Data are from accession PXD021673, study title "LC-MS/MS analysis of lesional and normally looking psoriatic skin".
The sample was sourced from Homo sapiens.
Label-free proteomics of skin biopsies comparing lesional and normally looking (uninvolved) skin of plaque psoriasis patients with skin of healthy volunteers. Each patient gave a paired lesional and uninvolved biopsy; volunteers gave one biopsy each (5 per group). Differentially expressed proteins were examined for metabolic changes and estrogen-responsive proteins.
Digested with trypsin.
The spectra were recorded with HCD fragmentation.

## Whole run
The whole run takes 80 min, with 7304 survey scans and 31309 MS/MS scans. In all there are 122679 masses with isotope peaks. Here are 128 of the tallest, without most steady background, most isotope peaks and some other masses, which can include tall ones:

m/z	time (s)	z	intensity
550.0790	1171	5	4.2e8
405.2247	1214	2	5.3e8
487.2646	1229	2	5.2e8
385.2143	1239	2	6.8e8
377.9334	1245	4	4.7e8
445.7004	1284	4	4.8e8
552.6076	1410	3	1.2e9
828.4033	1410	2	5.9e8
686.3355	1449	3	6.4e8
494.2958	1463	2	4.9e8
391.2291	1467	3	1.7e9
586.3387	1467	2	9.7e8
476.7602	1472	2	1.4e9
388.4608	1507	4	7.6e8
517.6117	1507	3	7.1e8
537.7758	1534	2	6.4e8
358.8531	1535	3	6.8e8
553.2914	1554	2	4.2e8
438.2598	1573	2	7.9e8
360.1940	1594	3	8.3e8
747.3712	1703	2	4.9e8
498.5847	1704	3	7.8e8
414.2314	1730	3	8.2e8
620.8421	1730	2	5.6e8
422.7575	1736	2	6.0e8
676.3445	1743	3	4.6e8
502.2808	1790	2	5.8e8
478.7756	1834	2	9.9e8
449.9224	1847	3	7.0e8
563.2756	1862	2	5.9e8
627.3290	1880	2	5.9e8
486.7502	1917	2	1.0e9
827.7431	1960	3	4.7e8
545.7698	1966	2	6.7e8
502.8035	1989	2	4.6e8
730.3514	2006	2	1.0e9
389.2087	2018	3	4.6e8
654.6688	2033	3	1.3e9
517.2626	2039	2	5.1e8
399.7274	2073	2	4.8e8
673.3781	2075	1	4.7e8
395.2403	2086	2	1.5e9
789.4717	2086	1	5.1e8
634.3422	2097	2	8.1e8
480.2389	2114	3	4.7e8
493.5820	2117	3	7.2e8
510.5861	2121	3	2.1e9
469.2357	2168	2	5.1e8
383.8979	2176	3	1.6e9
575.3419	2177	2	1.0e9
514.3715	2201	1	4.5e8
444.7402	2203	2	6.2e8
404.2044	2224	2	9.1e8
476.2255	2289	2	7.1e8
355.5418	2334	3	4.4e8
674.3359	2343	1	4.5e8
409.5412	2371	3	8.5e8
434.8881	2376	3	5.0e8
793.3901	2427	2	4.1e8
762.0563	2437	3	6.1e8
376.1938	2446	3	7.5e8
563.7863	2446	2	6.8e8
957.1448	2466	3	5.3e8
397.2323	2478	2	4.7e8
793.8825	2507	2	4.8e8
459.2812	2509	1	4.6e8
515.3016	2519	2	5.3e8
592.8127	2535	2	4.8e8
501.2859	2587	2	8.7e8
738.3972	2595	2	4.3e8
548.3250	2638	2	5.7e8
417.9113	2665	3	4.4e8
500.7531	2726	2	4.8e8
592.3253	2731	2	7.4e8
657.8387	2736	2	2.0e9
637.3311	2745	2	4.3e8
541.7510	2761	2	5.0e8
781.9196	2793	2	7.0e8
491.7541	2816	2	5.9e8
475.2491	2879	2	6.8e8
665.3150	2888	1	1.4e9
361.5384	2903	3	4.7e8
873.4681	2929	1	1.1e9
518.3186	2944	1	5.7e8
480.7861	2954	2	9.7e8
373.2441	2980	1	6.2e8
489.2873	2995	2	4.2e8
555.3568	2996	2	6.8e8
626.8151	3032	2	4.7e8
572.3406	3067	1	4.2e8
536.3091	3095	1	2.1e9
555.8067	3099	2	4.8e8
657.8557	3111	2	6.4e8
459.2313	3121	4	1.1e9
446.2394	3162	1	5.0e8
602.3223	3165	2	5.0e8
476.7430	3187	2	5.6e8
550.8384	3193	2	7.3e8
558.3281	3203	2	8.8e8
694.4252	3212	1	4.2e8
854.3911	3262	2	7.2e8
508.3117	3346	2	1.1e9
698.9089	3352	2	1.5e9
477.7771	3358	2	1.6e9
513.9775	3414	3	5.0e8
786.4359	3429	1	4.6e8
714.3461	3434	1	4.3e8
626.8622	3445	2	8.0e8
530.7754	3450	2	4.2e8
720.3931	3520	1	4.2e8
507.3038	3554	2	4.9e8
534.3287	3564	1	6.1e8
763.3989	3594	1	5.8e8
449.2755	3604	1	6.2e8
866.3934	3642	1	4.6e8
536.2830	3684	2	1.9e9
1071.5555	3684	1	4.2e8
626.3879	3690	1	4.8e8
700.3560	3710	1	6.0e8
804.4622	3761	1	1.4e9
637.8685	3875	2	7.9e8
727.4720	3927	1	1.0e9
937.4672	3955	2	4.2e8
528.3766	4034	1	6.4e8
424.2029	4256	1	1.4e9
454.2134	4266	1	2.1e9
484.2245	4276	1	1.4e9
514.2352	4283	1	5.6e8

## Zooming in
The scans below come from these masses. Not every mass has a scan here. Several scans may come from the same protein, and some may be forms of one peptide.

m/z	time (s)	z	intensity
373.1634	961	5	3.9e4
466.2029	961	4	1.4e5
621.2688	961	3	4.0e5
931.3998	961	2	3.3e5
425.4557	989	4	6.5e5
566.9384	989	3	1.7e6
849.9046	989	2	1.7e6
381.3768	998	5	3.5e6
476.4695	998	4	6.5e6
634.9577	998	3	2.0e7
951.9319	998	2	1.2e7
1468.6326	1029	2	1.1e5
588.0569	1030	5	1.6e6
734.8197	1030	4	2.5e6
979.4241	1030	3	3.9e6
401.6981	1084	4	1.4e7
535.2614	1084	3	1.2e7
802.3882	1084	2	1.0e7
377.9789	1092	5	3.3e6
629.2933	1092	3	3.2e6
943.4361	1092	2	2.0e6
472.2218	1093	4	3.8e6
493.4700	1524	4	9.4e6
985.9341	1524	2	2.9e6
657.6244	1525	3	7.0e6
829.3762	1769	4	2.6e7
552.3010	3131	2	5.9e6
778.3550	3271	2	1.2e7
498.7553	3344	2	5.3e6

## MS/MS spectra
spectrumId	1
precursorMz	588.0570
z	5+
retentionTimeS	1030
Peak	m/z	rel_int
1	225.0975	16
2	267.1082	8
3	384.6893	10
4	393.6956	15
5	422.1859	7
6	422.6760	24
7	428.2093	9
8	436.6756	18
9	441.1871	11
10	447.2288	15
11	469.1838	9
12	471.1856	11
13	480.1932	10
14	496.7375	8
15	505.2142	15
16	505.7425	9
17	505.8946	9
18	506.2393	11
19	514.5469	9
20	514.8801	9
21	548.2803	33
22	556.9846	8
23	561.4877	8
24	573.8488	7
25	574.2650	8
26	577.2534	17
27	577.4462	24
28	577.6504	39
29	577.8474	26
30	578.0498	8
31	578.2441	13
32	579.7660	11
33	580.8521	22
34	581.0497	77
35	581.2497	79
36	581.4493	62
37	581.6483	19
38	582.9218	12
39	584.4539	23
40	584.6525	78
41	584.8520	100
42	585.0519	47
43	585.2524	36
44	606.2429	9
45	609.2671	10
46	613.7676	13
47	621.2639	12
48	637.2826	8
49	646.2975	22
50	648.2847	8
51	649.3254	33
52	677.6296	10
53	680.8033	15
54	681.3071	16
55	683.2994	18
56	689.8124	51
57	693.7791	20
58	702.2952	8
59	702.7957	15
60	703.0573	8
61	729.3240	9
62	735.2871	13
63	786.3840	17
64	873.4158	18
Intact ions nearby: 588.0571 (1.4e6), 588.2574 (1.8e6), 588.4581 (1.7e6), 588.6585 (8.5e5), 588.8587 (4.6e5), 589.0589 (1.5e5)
Candidate: QGYHHEHSVDSSGHSGSHHSHTTSQGR
ID confidence: confident, 99%
Protein: Filaggrin (FLG, P20930)
Fragment matches:
m/z 447.2288: y4
m/z 548.2803: y5
m/z 649.3254: y6
m/z 786.3840: y7
m/z 393.6956: y7++
m/z 873.4158: y8
m/z 505.7425: y9++
m/z 574.2650: y10++
m/z 646.2975: y12++
m/z 689.8124: y13++
m/z 505.8946: y14+++
m/z 582.9218: y17+++
m/z 621.2639: y18+++
m/z 683.2994: y20+++
m/z 384.6893: y7-H2O++
m/z 428.2093: y8-H2O++
m/z 496.7375: y9-H2O++
m/z 609.2671: y11-NH3++
m/z 637.2826: y12-H2O++
m/z 680.8033: y13-H2O++
m/z 681.3071: y13-NH3++
m/z 469.1838: b4-NH3
m/z 606.2429: b5-NH3
m/z 735.2871: b6-NH3
m/z 436.6756: b7-NH3++
m/z 480.1932: b8-NH3++
m/z 702.2952: b13-H2O++
m/z 584.4539: precursor-H2O^5
m/z 584.6525: precursor-NH3^5
m/z 225.0975: HS internal
m/z 267.1082: HE internal
m/z 506.2393: y9++ 13C
m/z 584.8520: precursor-NH3^5 13C
m/z 585.0519: precursor-NH3^5 13C2
m/z 585.2524: precursor-NH3^5 13C3

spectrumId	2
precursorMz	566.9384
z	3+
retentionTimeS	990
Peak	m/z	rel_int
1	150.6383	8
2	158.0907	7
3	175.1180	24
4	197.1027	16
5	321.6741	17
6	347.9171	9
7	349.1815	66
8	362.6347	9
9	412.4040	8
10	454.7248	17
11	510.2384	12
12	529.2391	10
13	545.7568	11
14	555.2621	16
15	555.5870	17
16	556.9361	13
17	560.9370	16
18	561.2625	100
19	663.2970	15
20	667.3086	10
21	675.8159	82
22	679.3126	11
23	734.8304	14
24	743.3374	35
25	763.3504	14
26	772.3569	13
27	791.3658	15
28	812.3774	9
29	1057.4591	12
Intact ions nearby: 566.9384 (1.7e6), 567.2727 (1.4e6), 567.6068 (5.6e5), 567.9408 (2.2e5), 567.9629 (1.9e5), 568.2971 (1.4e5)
Candidate: GRQGSRHEQAQDSSR
ID confidence: confident, 99%
Protein: Filaggrin (FLG, P20930)
Fragment matches:
m/z 175.1180: y1
m/z 349.1815: y3
m/z 663.2970: y6
m/z 791.3658: y7
m/z 1057.4591: y9
m/z 529.2391: y9++
m/z 679.3126: y12++
m/z 743.3374: y13++
m/z 321.6741: b6++
m/z 454.7248: b8++
m/z 675.8159: b12++
m/z 158.0907: y1-NH3
m/z 734.8304: y13-NH3++
m/z 812.3774: y14-H2O++
m/z 197.1027: b2-NH3
m/z 510.2384: b9-NH3++
m/z 545.7568: b10-NH3++
m/z 667.3086: b12-NH3++
m/z 560.9370: precursor-H2O+++
m/z 561.2625: precursor-NH3+++

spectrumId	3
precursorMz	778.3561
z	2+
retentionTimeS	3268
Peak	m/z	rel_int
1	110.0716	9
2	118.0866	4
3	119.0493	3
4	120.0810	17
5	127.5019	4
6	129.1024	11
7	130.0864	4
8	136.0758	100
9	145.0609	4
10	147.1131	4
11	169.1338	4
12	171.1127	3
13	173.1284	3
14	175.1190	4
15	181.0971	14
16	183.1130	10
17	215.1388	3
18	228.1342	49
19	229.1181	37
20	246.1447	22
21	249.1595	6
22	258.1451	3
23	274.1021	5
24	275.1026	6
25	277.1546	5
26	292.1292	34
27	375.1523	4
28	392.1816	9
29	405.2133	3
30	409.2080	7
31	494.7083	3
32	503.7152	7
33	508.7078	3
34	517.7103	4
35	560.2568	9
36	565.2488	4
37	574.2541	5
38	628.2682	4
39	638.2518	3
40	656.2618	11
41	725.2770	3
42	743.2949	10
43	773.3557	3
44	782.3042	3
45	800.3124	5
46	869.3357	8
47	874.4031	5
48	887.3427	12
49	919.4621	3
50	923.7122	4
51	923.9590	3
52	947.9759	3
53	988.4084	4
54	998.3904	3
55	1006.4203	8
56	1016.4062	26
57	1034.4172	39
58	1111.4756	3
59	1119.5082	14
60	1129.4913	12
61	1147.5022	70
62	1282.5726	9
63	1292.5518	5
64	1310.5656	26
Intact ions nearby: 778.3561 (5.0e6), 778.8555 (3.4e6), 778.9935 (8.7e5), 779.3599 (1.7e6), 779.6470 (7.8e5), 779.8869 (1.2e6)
Candidate: SGETSGHSGSFLYQV
ID confidence: confident, 99%
Protein: Filaggrin (FLG, P20930)
Fragment matches:
m/z 118.0866: y1
m/z 246.1447: y2
m/z 409.2080: y3
m/z 145.0609: b2
m/z 274.1021: b3
m/z 375.1523: b4
m/z 656.2618: b7
m/z 743.2949: b8
m/z 800.3124: b9
m/z 887.3427: b10
m/z 1034.4172: b11
m/z 517.7103: b11++
m/z 1147.5022: b12
m/z 574.2541: b12++
m/z 1310.5656: b13
m/z 228.1342: y2-H2O
m/z 229.1181: y2-NH3
m/z 392.1816: y3-NH3
m/z 638.2518: b7-H2O
m/z 782.3042: b9-H2O
m/z 869.3357: b10-H2O
m/z 1016.4062: b11-H2O
m/z 508.7078: b11-H2O++
m/z 1129.4913: b12-H2O
m/z 565.2488: b12-H2O++
m/z 1292.5518: b13-H2O
m/z 628.2682: a7
m/z 1006.4203: a11
m/z 1119.5082: a12
m/z 1282.5726: a13
m/z 249.1595: LY-CO internal
m/z 277.1546: LY internal
m/z 292.1292: YQ internal
m/z 405.2133: LYQ internal
m/z 110.0716: immonium H
m/z 120.0810: immonium F
m/z 136.0758: immonium Y

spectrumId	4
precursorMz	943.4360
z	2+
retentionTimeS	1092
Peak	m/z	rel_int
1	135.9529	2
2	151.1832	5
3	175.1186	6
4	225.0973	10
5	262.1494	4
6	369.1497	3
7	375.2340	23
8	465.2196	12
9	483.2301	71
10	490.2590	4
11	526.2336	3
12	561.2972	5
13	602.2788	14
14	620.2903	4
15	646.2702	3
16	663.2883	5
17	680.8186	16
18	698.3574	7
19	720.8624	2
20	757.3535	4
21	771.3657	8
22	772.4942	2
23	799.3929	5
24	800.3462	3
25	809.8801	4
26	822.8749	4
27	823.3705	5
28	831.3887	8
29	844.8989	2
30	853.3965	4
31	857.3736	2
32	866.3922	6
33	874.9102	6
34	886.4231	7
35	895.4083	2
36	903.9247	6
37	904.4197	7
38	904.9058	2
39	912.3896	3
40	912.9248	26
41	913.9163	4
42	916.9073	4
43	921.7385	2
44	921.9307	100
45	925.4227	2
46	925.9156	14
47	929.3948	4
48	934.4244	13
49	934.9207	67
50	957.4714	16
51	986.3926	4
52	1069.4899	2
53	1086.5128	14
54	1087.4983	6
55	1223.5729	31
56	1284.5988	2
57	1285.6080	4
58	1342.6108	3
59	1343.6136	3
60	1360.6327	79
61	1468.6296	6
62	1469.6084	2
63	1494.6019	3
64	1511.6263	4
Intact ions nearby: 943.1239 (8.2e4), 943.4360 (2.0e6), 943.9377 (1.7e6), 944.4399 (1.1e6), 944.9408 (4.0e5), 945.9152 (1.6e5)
Candidate: HSGSR[+0.9840]HHEASTHADISR
ID confidence: fairly confident, 90%
Protein: Filaggrin (FLG, P20930)
Fragment matches:
m/z 175.1186: y1
m/z 262.1494: y2
m/z 375.2340: y3
m/z 490.2590: y4
m/z 561.2972: y5
m/z 698.3574: y6
m/z 799.3929: y7
m/z 886.4231: y8
m/z 957.4714: y9
m/z 1086.5128: y10
m/z 1223.5729: y11
m/z 1360.6327: y12
m/z 680.8186: y12++
m/z 831.3887: y15++
m/z 874.9102: y16++
m/z 225.0973: b2
m/z 369.1497: b4
m/z 526.2336: b5
m/z 663.2883: b6
m/z 800.3462: b7
m/z 929.3948: b8
m/z 1511.6263: b14
m/z 1069.4899: y10-NH3
m/z 1342.6108: y12-H2O
m/z 1343.6136: y12-NH3
m/z 822.8749: y15-NH3++
m/z 866.3922: y16-NH3++
m/z 646.2702: b6-NH3
m/z 1494.6019: b14-NH3
m/z 934.4244: precursor-H2O++
m/z 934.9207: precursor-NH3++
m/z 823.3705: y15-NH3++ 13C

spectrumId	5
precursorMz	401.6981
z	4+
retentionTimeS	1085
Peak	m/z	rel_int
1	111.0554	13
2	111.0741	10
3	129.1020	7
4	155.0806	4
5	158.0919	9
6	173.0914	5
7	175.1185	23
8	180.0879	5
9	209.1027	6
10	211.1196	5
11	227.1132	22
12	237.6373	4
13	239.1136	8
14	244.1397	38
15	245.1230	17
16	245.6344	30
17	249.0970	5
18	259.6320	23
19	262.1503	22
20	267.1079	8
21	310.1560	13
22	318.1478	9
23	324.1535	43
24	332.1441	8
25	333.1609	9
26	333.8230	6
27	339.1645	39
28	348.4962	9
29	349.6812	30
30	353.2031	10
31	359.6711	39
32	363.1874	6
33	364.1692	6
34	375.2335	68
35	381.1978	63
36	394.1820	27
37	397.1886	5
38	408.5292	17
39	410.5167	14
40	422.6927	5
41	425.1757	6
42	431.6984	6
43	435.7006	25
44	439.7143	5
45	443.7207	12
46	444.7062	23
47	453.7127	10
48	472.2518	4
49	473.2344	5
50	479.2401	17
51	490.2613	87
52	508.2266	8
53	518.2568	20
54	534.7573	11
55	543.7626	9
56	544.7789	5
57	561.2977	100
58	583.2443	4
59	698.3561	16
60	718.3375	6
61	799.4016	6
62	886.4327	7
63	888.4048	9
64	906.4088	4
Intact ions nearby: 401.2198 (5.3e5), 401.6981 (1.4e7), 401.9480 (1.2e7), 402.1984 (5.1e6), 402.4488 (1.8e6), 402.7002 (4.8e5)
Relative to scan 4, this peptide measures about 282.09 Da lighter. Shared peaks include that scan's y1, y2, y3, y4, y5, y6, y7 and y8. Moved by the same mass: scan 4's b5 to 244.1397 (b2 here), b6 to 381.1978 (b3 here), b7 to 518.2568 (b4 here).
Candidate: SRHHEASTHADISR
ID confidence: confident, 99%
Protein: Filaggrin (FLG, P20930)
Fragment matches:
m/z 175.1185: y1
m/z 262.1503: y2
m/z 375.2335: y3
m/z 490.2613: y4
m/z 245.6344: y4++
m/z 561.2977: y5
m/z 698.3561: y6
m/z 349.6812: y6++
m/z 799.4016: y7
m/z 886.4327: y8
m/z 443.7207: y8++
m/z 479.2401: y9++
m/z 543.7626: y10++
m/z 408.5292: y11+++
m/z 244.1397: b2
m/z 381.1978: b3
m/z 518.2568: b4
m/z 259.6320: b4++
m/z 324.1535: b5++
m/z 718.3375: b6
m/z 359.6711: b6++
m/z 906.4088: b8
m/z 453.7127: b8++
m/z 348.4962: b9+++
m/z 410.5167: b11+++
m/z 158.0919: y1-NH3
m/z 245.1230: y2-NH3
m/z 472.2518: y4-H2O
m/z 473.2344: y4-NH3
m/z 534.7573: y10-H2O++
m/z 227.1132: b2-NH3
m/z 363.1874: b3-H2O
m/z 364.1692: b3-NH3
m/z 394.1820: b7-H2O++
m/z 888.4048: b8-H2O
m/z 444.7062: b8-H2O++
m/z 353.2031: a3
m/z 209.1027: HA internal
m/z 211.1196: TH-CO internal
m/z 239.1136: TH internal
m/z 249.0970: HE-H2O internal
m/z 267.1079: HE internal
m/z 425.1757: HEAS internal

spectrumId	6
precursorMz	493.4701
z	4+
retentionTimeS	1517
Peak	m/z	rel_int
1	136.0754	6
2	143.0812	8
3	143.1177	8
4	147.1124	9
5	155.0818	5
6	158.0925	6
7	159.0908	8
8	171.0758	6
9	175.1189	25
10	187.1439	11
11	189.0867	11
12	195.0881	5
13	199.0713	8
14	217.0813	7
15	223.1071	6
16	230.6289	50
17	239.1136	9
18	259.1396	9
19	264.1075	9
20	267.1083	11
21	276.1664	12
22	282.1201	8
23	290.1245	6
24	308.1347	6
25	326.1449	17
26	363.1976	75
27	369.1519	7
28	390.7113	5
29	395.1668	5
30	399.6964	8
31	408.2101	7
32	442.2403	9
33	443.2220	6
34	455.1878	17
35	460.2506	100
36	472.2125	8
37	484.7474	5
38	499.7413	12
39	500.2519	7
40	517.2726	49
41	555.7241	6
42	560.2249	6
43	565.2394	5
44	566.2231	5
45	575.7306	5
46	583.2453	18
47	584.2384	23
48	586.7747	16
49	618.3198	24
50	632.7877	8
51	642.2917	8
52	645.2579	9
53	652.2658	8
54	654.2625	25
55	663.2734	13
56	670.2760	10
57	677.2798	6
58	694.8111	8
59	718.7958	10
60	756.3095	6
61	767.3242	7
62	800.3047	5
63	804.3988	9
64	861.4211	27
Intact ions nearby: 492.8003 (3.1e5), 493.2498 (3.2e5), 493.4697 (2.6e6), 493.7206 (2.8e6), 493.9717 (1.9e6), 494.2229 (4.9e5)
Candidate: STHEQSESSHGWTGPSTR
ID confidence: confident, 99%
Protein: Filaggrin (FLG, P20930)
Fragment matches:
m/z 175.1189: y1
m/z 276.1664: y2
m/z 363.1976: y3
m/z 460.2506: y4
m/z 230.6289: y4++
m/z 517.2726: y5
m/z 259.1396: y5++
m/z 618.3198: y6
m/z 804.3988: y7
m/z 861.4211: y8
m/z 499.7413: y9++
m/z 586.7747: y11++
m/z 694.8111: y13++
m/z 189.0867: b2
m/z 326.1449: b3
m/z 455.1878: b4
m/z 583.2453: b5
m/z 670.2760: b6
m/z 555.7241: b10++
m/z 584.2384: b11++
m/z 677.2798: b12++
m/z 756.3095: b14++
m/z 158.0925: y1-NH3
m/z 442.2403: y4-H2O
m/z 443.2220: y4-NH3
m/z 642.2917: y12-H2O++
m/z 171.0758: b2-H2O
m/z 308.1347: b3-H2O
m/z 565.2394: b5-H2O
m/z 566.2231: b5-NH3
m/z 652.2658: b6-H2O
m/z 718.7958: b13-H2O++
m/z 155.0818: GP internal
m/z 195.0881: HG internal
m/z 199.0713: SE-H2O internal
m/z 217.0813: SE internal
m/z 239.1136: TH internal
m/z 264.1075: SHG-H2O internal
m/z 267.1083: HE internal
m/z 282.1201: SHG internal
m/z 369.1519: SSHG internal
m/z 395.1668: HEQ internal
m/z 159.0908: immonium W

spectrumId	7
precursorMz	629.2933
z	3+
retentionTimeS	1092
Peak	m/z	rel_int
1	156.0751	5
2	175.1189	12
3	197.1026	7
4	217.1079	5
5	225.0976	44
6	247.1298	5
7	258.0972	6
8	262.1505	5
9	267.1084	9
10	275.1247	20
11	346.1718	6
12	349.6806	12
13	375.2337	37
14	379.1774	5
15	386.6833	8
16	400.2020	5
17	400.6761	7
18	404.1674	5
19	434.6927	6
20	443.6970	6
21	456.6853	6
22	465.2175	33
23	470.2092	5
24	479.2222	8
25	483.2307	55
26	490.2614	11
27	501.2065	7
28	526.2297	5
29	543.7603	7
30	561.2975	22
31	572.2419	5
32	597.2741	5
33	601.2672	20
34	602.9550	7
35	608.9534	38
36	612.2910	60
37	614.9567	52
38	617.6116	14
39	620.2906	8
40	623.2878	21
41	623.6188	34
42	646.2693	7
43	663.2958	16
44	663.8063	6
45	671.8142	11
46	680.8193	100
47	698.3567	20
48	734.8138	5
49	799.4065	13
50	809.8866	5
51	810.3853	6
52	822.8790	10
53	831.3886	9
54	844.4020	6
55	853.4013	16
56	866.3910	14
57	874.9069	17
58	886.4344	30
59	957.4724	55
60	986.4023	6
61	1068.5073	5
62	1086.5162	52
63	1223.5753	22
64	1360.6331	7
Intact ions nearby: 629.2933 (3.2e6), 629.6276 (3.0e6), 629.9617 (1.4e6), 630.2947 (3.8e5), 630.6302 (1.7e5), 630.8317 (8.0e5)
The same neutral mass as scan 4, at another charge and at about the same time. Shared peaks include that scan's y8, y9, y10, y11, y12, y12++, y15++ and y16++.
Candidate: HSGSR[+0.9840]HHEASTHADISR
ID confidence: fairly confident, 90%
Protein: Filaggrin (FLG, P20930)
Fragment matches:
m/z 175.1189: y1
m/z 262.1505: y2
m/z 375.2337: y3
m/z 490.2614: y4
m/z 561.2975: y5
m/z 698.3567: y6
m/z 349.6806: y6++
m/z 799.4065: y7
m/z 400.2020: y7++
m/z 886.4344: y8
m/z 957.4724: y9
m/z 1086.5162: y10
m/z 543.7603: y10++
m/z 1223.5753: y11
m/z 612.2910: y11++
m/z 1360.6331: y12
m/z 680.8193: y12++
m/z 831.3886: y15++
m/z 874.9069: y16++
m/z 225.0976: b2
m/z 663.2958: b6
m/z 400.6761: b7++
m/z 1068.5073: y10-H2O
m/z 671.8142: y12-H2O++
m/z 822.8790: y15-NH3++
m/z 866.3910: y16-NH3++
m/z 646.2693: b6-NH3
m/z 456.6853: b8-NH3++
m/z 197.1026: a2
m/z 623.2878: precursor-H2O+++
m/z 623.6188: precursor-NH3+++
m/z 247.1298: HH-CO internal
m/z 267.1084: HE internal
m/z 275.1247: HH internal
m/z 404.1674: HHE internal

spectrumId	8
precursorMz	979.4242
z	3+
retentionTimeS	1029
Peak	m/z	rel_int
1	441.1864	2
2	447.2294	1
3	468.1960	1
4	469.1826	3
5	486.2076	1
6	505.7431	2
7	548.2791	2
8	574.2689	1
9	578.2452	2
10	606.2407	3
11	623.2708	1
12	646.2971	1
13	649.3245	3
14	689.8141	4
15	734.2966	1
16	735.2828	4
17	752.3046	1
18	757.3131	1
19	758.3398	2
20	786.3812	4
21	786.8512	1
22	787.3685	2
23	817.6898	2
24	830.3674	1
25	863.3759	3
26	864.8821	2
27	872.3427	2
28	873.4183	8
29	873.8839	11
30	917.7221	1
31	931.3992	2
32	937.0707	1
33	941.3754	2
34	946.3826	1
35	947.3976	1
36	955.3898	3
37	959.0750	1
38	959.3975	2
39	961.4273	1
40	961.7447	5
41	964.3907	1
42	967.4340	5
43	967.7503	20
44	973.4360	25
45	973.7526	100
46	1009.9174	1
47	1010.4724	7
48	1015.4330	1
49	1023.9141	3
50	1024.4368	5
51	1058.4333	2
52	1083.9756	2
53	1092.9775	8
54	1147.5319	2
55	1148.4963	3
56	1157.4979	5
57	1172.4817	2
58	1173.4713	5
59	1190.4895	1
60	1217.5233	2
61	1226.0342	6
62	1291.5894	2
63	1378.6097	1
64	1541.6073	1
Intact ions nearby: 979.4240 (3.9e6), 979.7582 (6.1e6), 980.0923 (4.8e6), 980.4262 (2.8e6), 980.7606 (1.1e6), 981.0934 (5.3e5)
The same neutral mass as scan 1, at another charge and at about the same time. Recurring here: scan 1's y5, y6, y7, y8, y9++, y10++, y12++ and y13++.
Candidate: QGYHHEHSVDSSGHSGSHHSHTTSQGR
ID confidence: confident, 99%
Protein: Filaggrin (FLG, P20930)
Fragment matches:
m/z 447.2294: y4
m/z 548.2791: y5
m/z 649.3245: y6
m/z 786.3812: y7
m/z 873.4183: y8
m/z 1010.4724: y9
m/z 505.7431: y9++
m/z 1147.5319: y10
m/z 574.2689: y10++
m/z 1291.5894: y12
m/z 646.2971: y12++
m/z 1378.6097: y13
m/z 689.8141: y13++
m/z 758.3398: y14++
m/z 786.8512: y15++
m/z 830.3674: y16++
m/z 873.8839: y17++
m/z 931.3992: y18++
m/z 1024.4368: y20++
m/z 1092.9775: y21++
m/z 1157.4979: y22++
m/z 1226.0342: y23++
m/z 863.3759: y24+++
m/z 917.7221: y25+++
m/z 486.2076: b4
m/z 623.2708: b5
m/z 752.3046: b6
m/z 1190.4895: b10
m/z 1217.5233: y11-NH3
m/z 864.8821: y17-H2O++
m/z 1015.4330: y20-H2O++
m/z 1083.9756: y21-H2O++
m/z 1148.4963: y22-H2O++
m/z 468.1960: b4-H2O
m/z 469.1826: b4-NH3
m/z 606.2407: b5-NH3
m/z 734.2966: b6-H2O
m/z 735.2828: b6-NH3
m/z 872.3427: b7-NH3
m/z 1058.4333: b9-NH3
m/z 1172.4817: b10-H2O
m/z 1173.4713: b10-NH3
m/z 1541.6073: b14-NH3
m/z 955.3898: b18-NH3++
m/z 1023.9141: b19-NH3++
m/z 973.7526: precursor-NH3+++

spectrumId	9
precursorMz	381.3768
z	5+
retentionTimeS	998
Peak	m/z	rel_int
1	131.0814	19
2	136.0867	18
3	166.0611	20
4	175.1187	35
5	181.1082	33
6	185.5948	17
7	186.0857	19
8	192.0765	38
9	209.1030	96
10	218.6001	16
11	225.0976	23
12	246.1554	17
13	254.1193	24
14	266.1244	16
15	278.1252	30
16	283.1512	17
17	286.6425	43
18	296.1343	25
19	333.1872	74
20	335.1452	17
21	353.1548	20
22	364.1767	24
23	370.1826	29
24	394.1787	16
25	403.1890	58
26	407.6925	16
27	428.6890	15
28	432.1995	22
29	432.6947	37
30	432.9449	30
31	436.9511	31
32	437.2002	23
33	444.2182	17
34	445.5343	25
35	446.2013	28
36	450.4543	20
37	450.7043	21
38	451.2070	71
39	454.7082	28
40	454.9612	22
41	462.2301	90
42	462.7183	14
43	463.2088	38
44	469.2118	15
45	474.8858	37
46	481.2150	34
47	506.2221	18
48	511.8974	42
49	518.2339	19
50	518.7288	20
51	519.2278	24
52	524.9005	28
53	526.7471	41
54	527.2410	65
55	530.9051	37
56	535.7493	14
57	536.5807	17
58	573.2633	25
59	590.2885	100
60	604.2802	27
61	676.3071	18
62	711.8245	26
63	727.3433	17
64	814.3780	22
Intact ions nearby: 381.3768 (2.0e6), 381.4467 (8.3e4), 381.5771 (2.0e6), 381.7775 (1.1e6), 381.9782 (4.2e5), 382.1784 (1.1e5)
Candidate: SAHGQAGSHQQSHQESAR
ID confidence: confident, 99%
Protein: Filaggrin (FLG, P20930)
Fragment matches:
m/z 175.1187: y1
m/z 246.1554: y2
m/z 333.1872: y3
m/z 462.2301: y4
m/z 590.2885: y5
m/z 727.3433: y6
m/z 364.1767: y6++
m/z 814.3780: y7
m/z 407.6925: y7++
m/z 535.7493: y9++
m/z 604.2802: y10++
m/z 403.1890: y10+++
m/z 432.1995: y11+++
m/z 676.3071: y12++
m/z 451.2070: y12+++
m/z 711.8245: y13++
m/z 474.8858: y13+++
m/z 536.5807: y15+++
m/z 296.1343: b3
m/z 353.1548: b4
m/z 481.2150: b5
m/z 444.2182: y4-H2O
m/z 573.2633: y5-NH3
m/z 286.6425: y5-H2O++
m/z 462.7183: y8-H2O++
m/z 526.7471: y9-H2O++
m/z 527.2410: y9-NH3++
m/z 278.1252: b3-H2O
m/z 335.1452: b4-H2O
m/z 131.0814: a2
m/z 181.1082: AH-CO internal
m/z 186.0857: GQ internal
m/z 209.1030: AH internal
m/z 225.0976: SH internal
m/z 266.1244: HQ internal

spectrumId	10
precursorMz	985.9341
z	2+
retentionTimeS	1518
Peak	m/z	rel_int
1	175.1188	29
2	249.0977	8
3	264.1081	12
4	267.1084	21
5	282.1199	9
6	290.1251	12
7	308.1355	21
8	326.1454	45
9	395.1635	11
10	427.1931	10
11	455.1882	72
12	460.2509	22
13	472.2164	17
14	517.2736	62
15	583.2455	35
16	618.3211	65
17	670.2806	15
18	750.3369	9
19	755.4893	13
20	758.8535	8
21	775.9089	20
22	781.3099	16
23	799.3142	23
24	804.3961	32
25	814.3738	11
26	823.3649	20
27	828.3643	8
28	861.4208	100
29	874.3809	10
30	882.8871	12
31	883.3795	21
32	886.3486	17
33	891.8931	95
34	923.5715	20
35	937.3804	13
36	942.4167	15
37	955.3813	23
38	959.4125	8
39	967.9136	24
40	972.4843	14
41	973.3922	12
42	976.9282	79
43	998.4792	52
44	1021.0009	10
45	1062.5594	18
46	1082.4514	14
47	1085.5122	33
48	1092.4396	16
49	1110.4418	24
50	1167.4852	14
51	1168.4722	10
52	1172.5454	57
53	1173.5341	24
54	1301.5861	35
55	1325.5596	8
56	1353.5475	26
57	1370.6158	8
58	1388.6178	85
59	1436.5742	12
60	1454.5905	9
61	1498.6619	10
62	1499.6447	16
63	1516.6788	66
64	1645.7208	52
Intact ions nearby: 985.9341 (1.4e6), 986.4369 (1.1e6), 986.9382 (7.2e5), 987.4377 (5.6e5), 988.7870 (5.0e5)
The same neutral mass as scan 6, in a different charge state and at about the same time. Recurring here: that scan's b5, b6, y1, y4, y5, y6, y7 and y8.
Candidate: STHEQSESSHGWTGPSTR
ID confidence: confident, 99%
Protein: Filaggrin (FLG, P20930)
Fragment matches:
m/z 175.1188: y1
m/z 460.2509: y4
m/z 517.2736: y5
m/z 618.3211: y6
m/z 804.3961: y7
m/z 861.4208: y8
m/z 998.4792: y9
m/z 1085.5122: y10
m/z 1172.5454: y11
m/z 1301.5861: y12
m/z 1388.6178: y13
m/z 1516.6788: y14
m/z 1645.7208: y15
m/z 823.3649: y15++
m/z 891.8931: y16++
m/z 942.4167: y17++
m/z 326.1454: b3
m/z 455.1882: b4
m/z 583.2455: b5
m/z 670.2806: b6
m/z 799.3142: b7
m/z 886.3486: b8
m/z 973.3922: b9
m/z 1110.4418: b10
m/z 1353.5475: b12
m/z 1454.5905: b13
m/z 1370.6158: y13-H2O
m/z 1498.6619: y14-H2O
m/z 1499.6447: y14-NH3
m/z 882.8871: y16-H2O++
m/z 883.3795: y16-NH3++
m/z 308.1355: b3-H2O
m/z 781.3099: b7-H2O
m/z 955.3813: b9-H2O
m/z 1092.4396: b10-H2O
m/z 1436.5742: b13-H2O
m/z 427.1931: a4
m/z 1082.4514: a10
m/z 976.9282: precursor-H2O++
m/z 249.0977: HE-H2O internal
m/z 264.1081: SHG-H2O internal
m/z 267.1084: HE internal
m/z 282.1199: SHG internal

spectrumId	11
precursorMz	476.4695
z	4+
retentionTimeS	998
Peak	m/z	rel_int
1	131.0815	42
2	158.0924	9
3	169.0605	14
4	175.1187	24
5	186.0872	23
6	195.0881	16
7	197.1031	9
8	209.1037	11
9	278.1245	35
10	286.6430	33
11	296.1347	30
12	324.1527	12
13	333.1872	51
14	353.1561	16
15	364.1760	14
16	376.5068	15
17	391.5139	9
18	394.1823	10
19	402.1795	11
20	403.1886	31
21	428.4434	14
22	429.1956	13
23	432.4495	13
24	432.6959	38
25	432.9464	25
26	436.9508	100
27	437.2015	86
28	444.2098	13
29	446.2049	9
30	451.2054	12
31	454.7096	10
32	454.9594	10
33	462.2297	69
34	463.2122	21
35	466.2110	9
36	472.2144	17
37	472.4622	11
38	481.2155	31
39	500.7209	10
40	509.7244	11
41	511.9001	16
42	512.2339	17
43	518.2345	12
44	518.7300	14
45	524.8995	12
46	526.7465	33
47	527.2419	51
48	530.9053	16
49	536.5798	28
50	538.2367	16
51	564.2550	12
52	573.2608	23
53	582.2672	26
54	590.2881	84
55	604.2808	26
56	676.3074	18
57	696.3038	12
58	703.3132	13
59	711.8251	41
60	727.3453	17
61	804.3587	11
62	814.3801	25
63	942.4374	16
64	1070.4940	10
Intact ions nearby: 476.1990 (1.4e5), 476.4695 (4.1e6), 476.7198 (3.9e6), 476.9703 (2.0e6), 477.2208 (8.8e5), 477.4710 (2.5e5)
Same neutral mass as scan 9, in a different charge state and at about the same time. Recurring here: scan 9's y6++, y7, y10++, y10+++, y12++, y12+++, y13++ and y15+++.
Candidate: SAHGQAGSHQQSHQESAR
ID confidence: confident, 99%
Protein: Filaggrin (FLG, P20930)
Fragment matches:
m/z 175.1187: y1
m/z 333.1872: y3
m/z 462.2297: y4
m/z 590.2881: y5
m/z 727.3453: y6
m/z 364.1760: y6++
m/z 814.3801: y7
m/z 942.4374: y8
m/z 1070.4940: y9
m/z 604.2808: y10++
m/z 403.1886: y10+++
m/z 676.3074: y12++
m/z 451.2054: y12+++
m/z 711.8251: y13++
m/z 804.3587: y15++
m/z 536.5798: y15+++
m/z 582.2672: y16+++
m/z 436.9508: y16++++
m/z 454.7096: y17++++
m/z 296.1347: b3
m/z 353.1561: b4
m/z 481.2155: b5
m/z 696.3038: b8
m/z 158.0924: y1-NH3
m/z 573.2608: y5-NH3
m/z 286.6430: y5-H2O++
m/z 526.7465: y9-H2O++
m/z 527.2419: y9-NH3++
m/z 703.3132: y13-NH3++
m/z 278.1245: b3-H2O
m/z 131.0815: a2
m/z 472.2144: precursor-NH3++++
m/z 186.0872: GQ internal
m/z 195.0881: HG internal
m/z 209.1037: AH internal
m/z 394.1823: HQQ internal
m/z 437.2015: y16++++ 13C
m/z 454.9594: y17++++ 13C
m/z 472.4622: precursor-NH3++++ 13C

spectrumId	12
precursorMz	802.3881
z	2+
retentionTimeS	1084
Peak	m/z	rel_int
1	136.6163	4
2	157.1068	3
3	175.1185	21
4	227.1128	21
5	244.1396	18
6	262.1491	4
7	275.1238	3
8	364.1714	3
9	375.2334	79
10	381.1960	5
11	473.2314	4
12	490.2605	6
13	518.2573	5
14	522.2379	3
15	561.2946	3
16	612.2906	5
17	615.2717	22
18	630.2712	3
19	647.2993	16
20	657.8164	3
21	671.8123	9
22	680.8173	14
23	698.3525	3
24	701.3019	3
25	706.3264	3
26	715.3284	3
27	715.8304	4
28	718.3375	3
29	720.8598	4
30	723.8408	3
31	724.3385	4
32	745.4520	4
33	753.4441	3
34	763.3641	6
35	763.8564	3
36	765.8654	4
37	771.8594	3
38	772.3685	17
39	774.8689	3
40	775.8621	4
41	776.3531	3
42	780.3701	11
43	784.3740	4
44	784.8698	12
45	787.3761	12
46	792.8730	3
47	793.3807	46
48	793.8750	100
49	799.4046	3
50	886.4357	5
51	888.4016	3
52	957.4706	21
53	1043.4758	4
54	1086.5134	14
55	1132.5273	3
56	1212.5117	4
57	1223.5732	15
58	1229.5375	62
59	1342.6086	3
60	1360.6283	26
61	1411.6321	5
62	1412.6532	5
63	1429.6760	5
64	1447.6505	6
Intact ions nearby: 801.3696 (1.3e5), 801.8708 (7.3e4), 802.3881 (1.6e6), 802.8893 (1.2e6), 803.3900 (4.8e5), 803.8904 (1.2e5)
Same neutral mass as scan 5, in a different charge state and at about the same time. The peaks in common include scan 5's y1, y2, y3, y4, y5, y6, y7 and y8.
Candidate: SRHHEASTHADISR
ID confidence: confident, 99%
Protein: Filaggrin (FLG, P20930)
Fragment matches:
m/z 175.1185: y1
m/z 262.1491: y2
m/z 375.2334: y3
m/z 490.2605: y4
m/z 561.2946: y5
m/z 698.3525: y6
m/z 799.4046: y7
m/z 886.4357: y8
m/z 957.4706: y9
m/z 1086.5134: y10
m/z 1223.5732: y11
m/z 612.2906: y11++
m/z 1360.6283: y12
m/z 680.8173: y12++
m/z 244.1396: b2
m/z 381.1960: b3
m/z 518.2573: b4
m/z 647.2993: b5
m/z 718.3375: b6
m/z 1043.4758: b9
m/z 522.2379: b9++
m/z 1229.5375: b11
m/z 615.2717: b11++
m/z 1342.6086: b12
m/z 671.8123: b12++
m/z 715.3284: b13++
m/z 157.1068: y1-H2O
m/z 473.2314: y4-NH3
m/z 227.1128: b2-NH3
m/z 364.1714: b3-NH3
m/z 630.2712: b5-NH3
m/z 701.3019: b6-NH3
m/z 888.4016: b8-H2O
m/z 1212.5117: b11-NH3
m/z 1411.6321: b13-H2O
m/z 706.3264: b13-H2O++
m/z 793.3807: precursor-H2O++
m/z 793.8750: precursor-NH3++
m/z 275.1238: HH internal
m/z 715.8304: b13++ 13C

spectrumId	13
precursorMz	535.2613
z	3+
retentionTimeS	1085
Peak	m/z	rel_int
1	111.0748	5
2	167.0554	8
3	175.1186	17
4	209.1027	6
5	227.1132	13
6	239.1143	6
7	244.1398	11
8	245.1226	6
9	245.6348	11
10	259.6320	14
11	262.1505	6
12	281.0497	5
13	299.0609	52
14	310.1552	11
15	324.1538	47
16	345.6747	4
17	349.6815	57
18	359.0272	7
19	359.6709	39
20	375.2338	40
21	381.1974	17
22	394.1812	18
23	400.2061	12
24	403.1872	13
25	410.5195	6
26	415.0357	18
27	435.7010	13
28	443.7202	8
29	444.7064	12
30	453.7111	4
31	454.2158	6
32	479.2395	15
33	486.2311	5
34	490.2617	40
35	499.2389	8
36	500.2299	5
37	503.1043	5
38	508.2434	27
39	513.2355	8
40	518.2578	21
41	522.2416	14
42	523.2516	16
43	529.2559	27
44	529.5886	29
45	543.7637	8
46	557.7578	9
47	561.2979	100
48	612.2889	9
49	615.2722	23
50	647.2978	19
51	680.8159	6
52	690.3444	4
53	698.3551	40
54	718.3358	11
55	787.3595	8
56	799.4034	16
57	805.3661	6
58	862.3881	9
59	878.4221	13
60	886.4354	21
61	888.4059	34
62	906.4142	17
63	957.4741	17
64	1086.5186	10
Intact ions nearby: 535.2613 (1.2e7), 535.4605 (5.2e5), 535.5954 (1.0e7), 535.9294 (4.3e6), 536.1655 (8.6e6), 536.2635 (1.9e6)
Same neutral mass as scan 12, in a different charge state and at about the same time. The peaks in common include scan 12's y5, y6, y7, y8, y9, y10, y11++ and y12++.
Candidate: SRHHEASTHADISR
ID confidence: confident, 99%
Protein: Filaggrin (FLG, P20930)
Fragment matches:
m/z 175.1186: y1
m/z 262.1505: y2
m/z 375.2338: y3
m/z 490.2617: y4
m/z 245.6348: y4++
m/z 561.2979: y5
m/z 698.3551: y6
m/z 349.6815: y6++
m/z 799.4034: y7
m/z 400.2061: y7++
m/z 886.4354: y8
m/z 443.7202: y8++
m/z 957.4741: y9
m/z 479.2395: y9++
m/z 1086.5186: y10
m/z 543.7637: y10++
m/z 612.2889: y11++
m/z 680.8159: y12++
m/z 454.2158: y12+++
m/z 244.1398: b2
m/z 381.1974: b3
m/z 518.2578: b4
m/z 259.6320: b4++
m/z 647.2978: b5
m/z 324.1538: b5++
m/z 718.3358: b6
m/z 359.6709: b6++
m/z 805.3661: b7
m/z 403.1872: b7++
m/z 906.4142: b8
m/z 453.7111: b8++
m/z 522.2416: b9++
m/z 557.7578: b10++
m/z 615.2722: b11++
m/z 245.1226: y2-NH3
m/z 227.1132: b2-NH3
m/z 787.3595: b7-H2O
m/z 394.1812: b7-H2O++
m/z 888.4059: b8-H2O
m/z 444.7064: b8-H2O++
m/z 513.2355: b9-H2O++
m/z 690.3444: a6
m/z 878.4221: a8
m/z 529.2559: precursor-H2O+++
m/z 529.5886: precursor-NH3+++
m/z 209.1027: HA internal
m/z 239.1143: TH internal

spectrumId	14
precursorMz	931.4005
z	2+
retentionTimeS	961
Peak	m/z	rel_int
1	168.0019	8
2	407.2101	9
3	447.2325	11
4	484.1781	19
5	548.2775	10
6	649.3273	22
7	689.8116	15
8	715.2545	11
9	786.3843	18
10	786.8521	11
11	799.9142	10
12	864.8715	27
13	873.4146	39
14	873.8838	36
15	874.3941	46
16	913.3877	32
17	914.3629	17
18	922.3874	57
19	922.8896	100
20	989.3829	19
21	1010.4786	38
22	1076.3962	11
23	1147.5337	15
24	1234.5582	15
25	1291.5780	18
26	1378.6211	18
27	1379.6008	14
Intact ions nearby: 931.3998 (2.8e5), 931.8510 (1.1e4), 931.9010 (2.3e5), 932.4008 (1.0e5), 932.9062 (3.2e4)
Relative to scan 1, this peptide measures about 1074.46 Da lighter. Shared peaks include that scan's y4, y5, y6, y7, y8 and y13++.
Candidate: DSSGHSGSHHSHTTSQGR
ID confidence: confident, 99%
Protein: Filaggrin (FLG, P20930)
Fragment matches:
m/z 447.2325: y4
m/z 548.2775: y5
m/z 649.3273: y6
m/z 786.3843: y7
m/z 873.4146: y8
m/z 1010.4786: y9
m/z 1147.5337: y10
m/z 1234.5582: y11
m/z 1291.5780: y12
m/z 1378.6211: y13
m/z 689.8116: y13++
m/z 786.8521: y15++
m/z 873.8838: y17++
m/z 484.1781: b5
m/z 715.2545: b8
m/z 989.3829: b10
m/z 1076.3962: b11
m/z 864.8715: y17-H2O++
m/z 922.3874: precursor-H2O++
m/z 922.8896: precursor-NH3++

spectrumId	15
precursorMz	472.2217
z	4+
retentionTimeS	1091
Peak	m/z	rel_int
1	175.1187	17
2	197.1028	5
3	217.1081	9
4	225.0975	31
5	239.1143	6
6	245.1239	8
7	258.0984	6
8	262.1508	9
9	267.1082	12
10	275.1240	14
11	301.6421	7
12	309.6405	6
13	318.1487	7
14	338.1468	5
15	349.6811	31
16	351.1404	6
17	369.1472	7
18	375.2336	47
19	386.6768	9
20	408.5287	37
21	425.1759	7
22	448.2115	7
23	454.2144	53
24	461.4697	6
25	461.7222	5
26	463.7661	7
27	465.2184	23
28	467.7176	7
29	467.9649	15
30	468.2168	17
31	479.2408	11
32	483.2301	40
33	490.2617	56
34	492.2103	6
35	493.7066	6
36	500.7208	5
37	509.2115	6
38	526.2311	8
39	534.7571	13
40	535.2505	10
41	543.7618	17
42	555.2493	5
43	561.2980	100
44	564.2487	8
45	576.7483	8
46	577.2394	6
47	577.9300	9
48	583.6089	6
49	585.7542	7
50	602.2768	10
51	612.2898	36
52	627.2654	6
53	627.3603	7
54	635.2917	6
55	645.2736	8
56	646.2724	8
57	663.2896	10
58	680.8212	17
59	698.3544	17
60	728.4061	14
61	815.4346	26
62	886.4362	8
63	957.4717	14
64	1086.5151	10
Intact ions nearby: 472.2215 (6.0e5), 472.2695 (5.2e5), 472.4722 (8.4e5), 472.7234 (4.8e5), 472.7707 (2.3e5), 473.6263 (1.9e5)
Same neutral mass as scan 4, in a different charge state and at about the same time. Shared peaks include scan 4's y3, y4, y5, y6, y8, y9, y10 and y12++.
Candidate: HSGSR[+0.9840]HHEASTHADISR
ID confidence: fairly confident, 90%
Protein: Filaggrin (FLG, P20930)
Fragment matches:
m/z 175.1187: y1
m/z 262.1508: y2
m/z 375.2336: y3
m/z 490.2617: y4
m/z 561.2980: y5
m/z 698.3544: y6
m/z 349.6811: y6++
m/z 886.4362: y8
m/z 957.4717: y9
m/z 479.2408: y9++
m/z 1086.5151: y10
m/z 543.7618: y10++
m/z 612.2898: y11++
m/z 408.5287: y11+++
m/z 680.8212: y12++
m/z 454.2144: y12+++
m/z 583.6089: y16+++
m/z 225.0975: b2
m/z 369.1472: b4
m/z 526.2311: b5
m/z 663.2896: b6
m/z 500.7208: b9++
m/z 245.1239: y2-NH3
m/z 534.7571: y10-H2O++
m/z 535.2505: y10-NH3++
m/z 351.1404: b4-H2O
m/z 509.2115: b5-NH3
m/z 646.2724: b6-NH3
m/z 492.2103: b9-NH3++
m/z 585.7542: b11-H2O++
m/z 197.1028: a2
m/z 467.7176: precursor-H2O++++
m/z 467.9649: precursor-NH3++++
m/z 239.1143: TH internal
m/z 267.1082: HE internal
m/z 275.1240: HH internal
m/z 338.1468: HEA internal
m/z 425.1759: HEAS internal
m/z 468.2168: precursor-NH3++++ 13C

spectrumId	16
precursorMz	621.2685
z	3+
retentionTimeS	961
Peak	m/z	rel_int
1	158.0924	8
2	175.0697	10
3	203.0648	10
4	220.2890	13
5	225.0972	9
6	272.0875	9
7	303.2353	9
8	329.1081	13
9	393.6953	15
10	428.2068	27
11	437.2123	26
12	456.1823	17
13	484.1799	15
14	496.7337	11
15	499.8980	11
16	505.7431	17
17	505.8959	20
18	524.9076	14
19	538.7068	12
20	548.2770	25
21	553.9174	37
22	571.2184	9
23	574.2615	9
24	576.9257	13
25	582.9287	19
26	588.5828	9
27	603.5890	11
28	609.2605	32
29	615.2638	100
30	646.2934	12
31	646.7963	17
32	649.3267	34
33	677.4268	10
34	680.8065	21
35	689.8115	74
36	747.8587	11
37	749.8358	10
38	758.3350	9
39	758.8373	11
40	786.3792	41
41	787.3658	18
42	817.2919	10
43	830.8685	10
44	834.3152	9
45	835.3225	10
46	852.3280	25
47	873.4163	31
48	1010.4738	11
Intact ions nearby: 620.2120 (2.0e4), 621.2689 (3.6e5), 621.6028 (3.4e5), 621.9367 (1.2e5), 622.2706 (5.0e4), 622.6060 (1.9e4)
The same neutral mass as scan 14, in a different charge state and at about the same time. The peaks in common include scan 14's b5, y5, y6, y7, y8, y9 and y13++.
Candidate: DSSGHSGSHHSHTTSQGR
ID confidence: confident, 99%
Protein: Filaggrin (FLG, P20930)
Fragment matches:
m/z 548.2770: y5
m/z 649.3267: y6
m/z 786.3792: y7
m/z 393.6953: y7++
m/z 873.4163: y8
m/z 437.2123: y8++
m/z 1010.4738: y9
m/z 505.7431: y9++
m/z 574.2615: y10++
m/z 646.2934: y12++
m/z 689.8115: y13++
m/z 758.3350: y14++
m/z 524.9076: y15+++
m/z 553.9174: y16+++
m/z 582.9287: y17+++
m/z 203.0648: b2
m/z 484.1799: b5
m/z 571.2184: b6
m/z 852.3280: b9
m/z 538.7068: b11++
m/z 158.0924: y1-NH3
m/z 428.2068: y8-H2O++
m/z 496.7337: y9-H2O++
m/z 680.8065: y13-H2O++
m/z 749.8358: y14-NH3++
m/z 272.0875: b3-H2O
m/z 329.1081: b4-H2O
m/z 834.3152: b9-H2O
m/z 835.3225: b17-H2O++
m/z 175.0697: a2
m/z 456.1823: a5
m/z 615.2638: precursor-H2O+++
m/z 225.0972: HS internal
m/z 646.7963: y12++ 13C
m/z 758.8373: y14++ 13C

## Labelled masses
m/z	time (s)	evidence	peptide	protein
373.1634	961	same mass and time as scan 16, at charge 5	DSSGHSGSHHSHTTSQGR	FLG
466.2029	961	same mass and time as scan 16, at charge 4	DSSGHSGSHHSHTTSQGR	FLG
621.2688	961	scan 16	DSSGHSGSHHSHTTSQGR	FLG
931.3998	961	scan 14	DSSGHSGSHHSHTTSQGR	FLG
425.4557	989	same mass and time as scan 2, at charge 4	GRQGSRHEQAQDSSR	FLG
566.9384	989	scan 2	GRQGSRHEQAQDSSR	FLG
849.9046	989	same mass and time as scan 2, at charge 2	GRQGSRHEQAQDSSR	FLG
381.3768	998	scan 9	SAHGQAGSHQQSHQESAR	FLG
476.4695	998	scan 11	SAHGQAGSHQQSHQESAR	FLG
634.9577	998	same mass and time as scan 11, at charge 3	SAHGQAGSHQQSHQESAR	FLG
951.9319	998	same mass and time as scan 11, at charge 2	SAHGQAGSHQQSHQESAR	FLG
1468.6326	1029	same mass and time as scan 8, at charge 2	QGYHHEHSVDSSGHSGSHHSHTTSQGR	FLG
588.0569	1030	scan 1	QGYHHEHSVDSSGHSGSHHSHTTSQGR	FLG
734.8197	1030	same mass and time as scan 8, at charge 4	QGYHHEHSVDSSGHSGSHHSHTTSQGR	FLG
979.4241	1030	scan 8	QGYHHEHSVDSSGHSGSHHSHTTSQGR	FLG
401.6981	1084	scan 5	SRHHEASTHADISR	FLG
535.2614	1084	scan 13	SRHHEASTHADISR	FLG
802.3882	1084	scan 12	SRHHEASTHADISR	FLG
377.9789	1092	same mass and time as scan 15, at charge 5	HSGSR[+0.9840]HHEASTHADISR	FLG
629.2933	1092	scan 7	HSGSR[+0.9840]HHEASTHADISR	FLG
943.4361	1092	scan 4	HSGSR[+0.9840]HHEASTHADISR	FLG
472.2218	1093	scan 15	HSGSR[+0.9840]HHEASTHADISR	FLG
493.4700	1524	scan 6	STHEQSESSHGWTGPSTR	FLG
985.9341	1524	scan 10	STHEQSESSHGWTGPSTR	FLG
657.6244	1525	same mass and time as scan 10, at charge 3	STHEQSESSHGWTGPSTR	FLG
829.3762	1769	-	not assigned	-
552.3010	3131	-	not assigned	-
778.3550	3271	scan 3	SGETSGHSGSFLYQV	FLG
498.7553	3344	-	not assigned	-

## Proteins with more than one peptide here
- Scans 1, 2, 3, 4, 5, 6, 7, 8, 9, 10, 11, 12, 13, 14, 15 and 16: 8 peptides of Filaggrin (FLG, P20930). These scans cover residues 2708-2725, 2728-2775, 2798-2824 and 2853-2869 of its 4061 residues.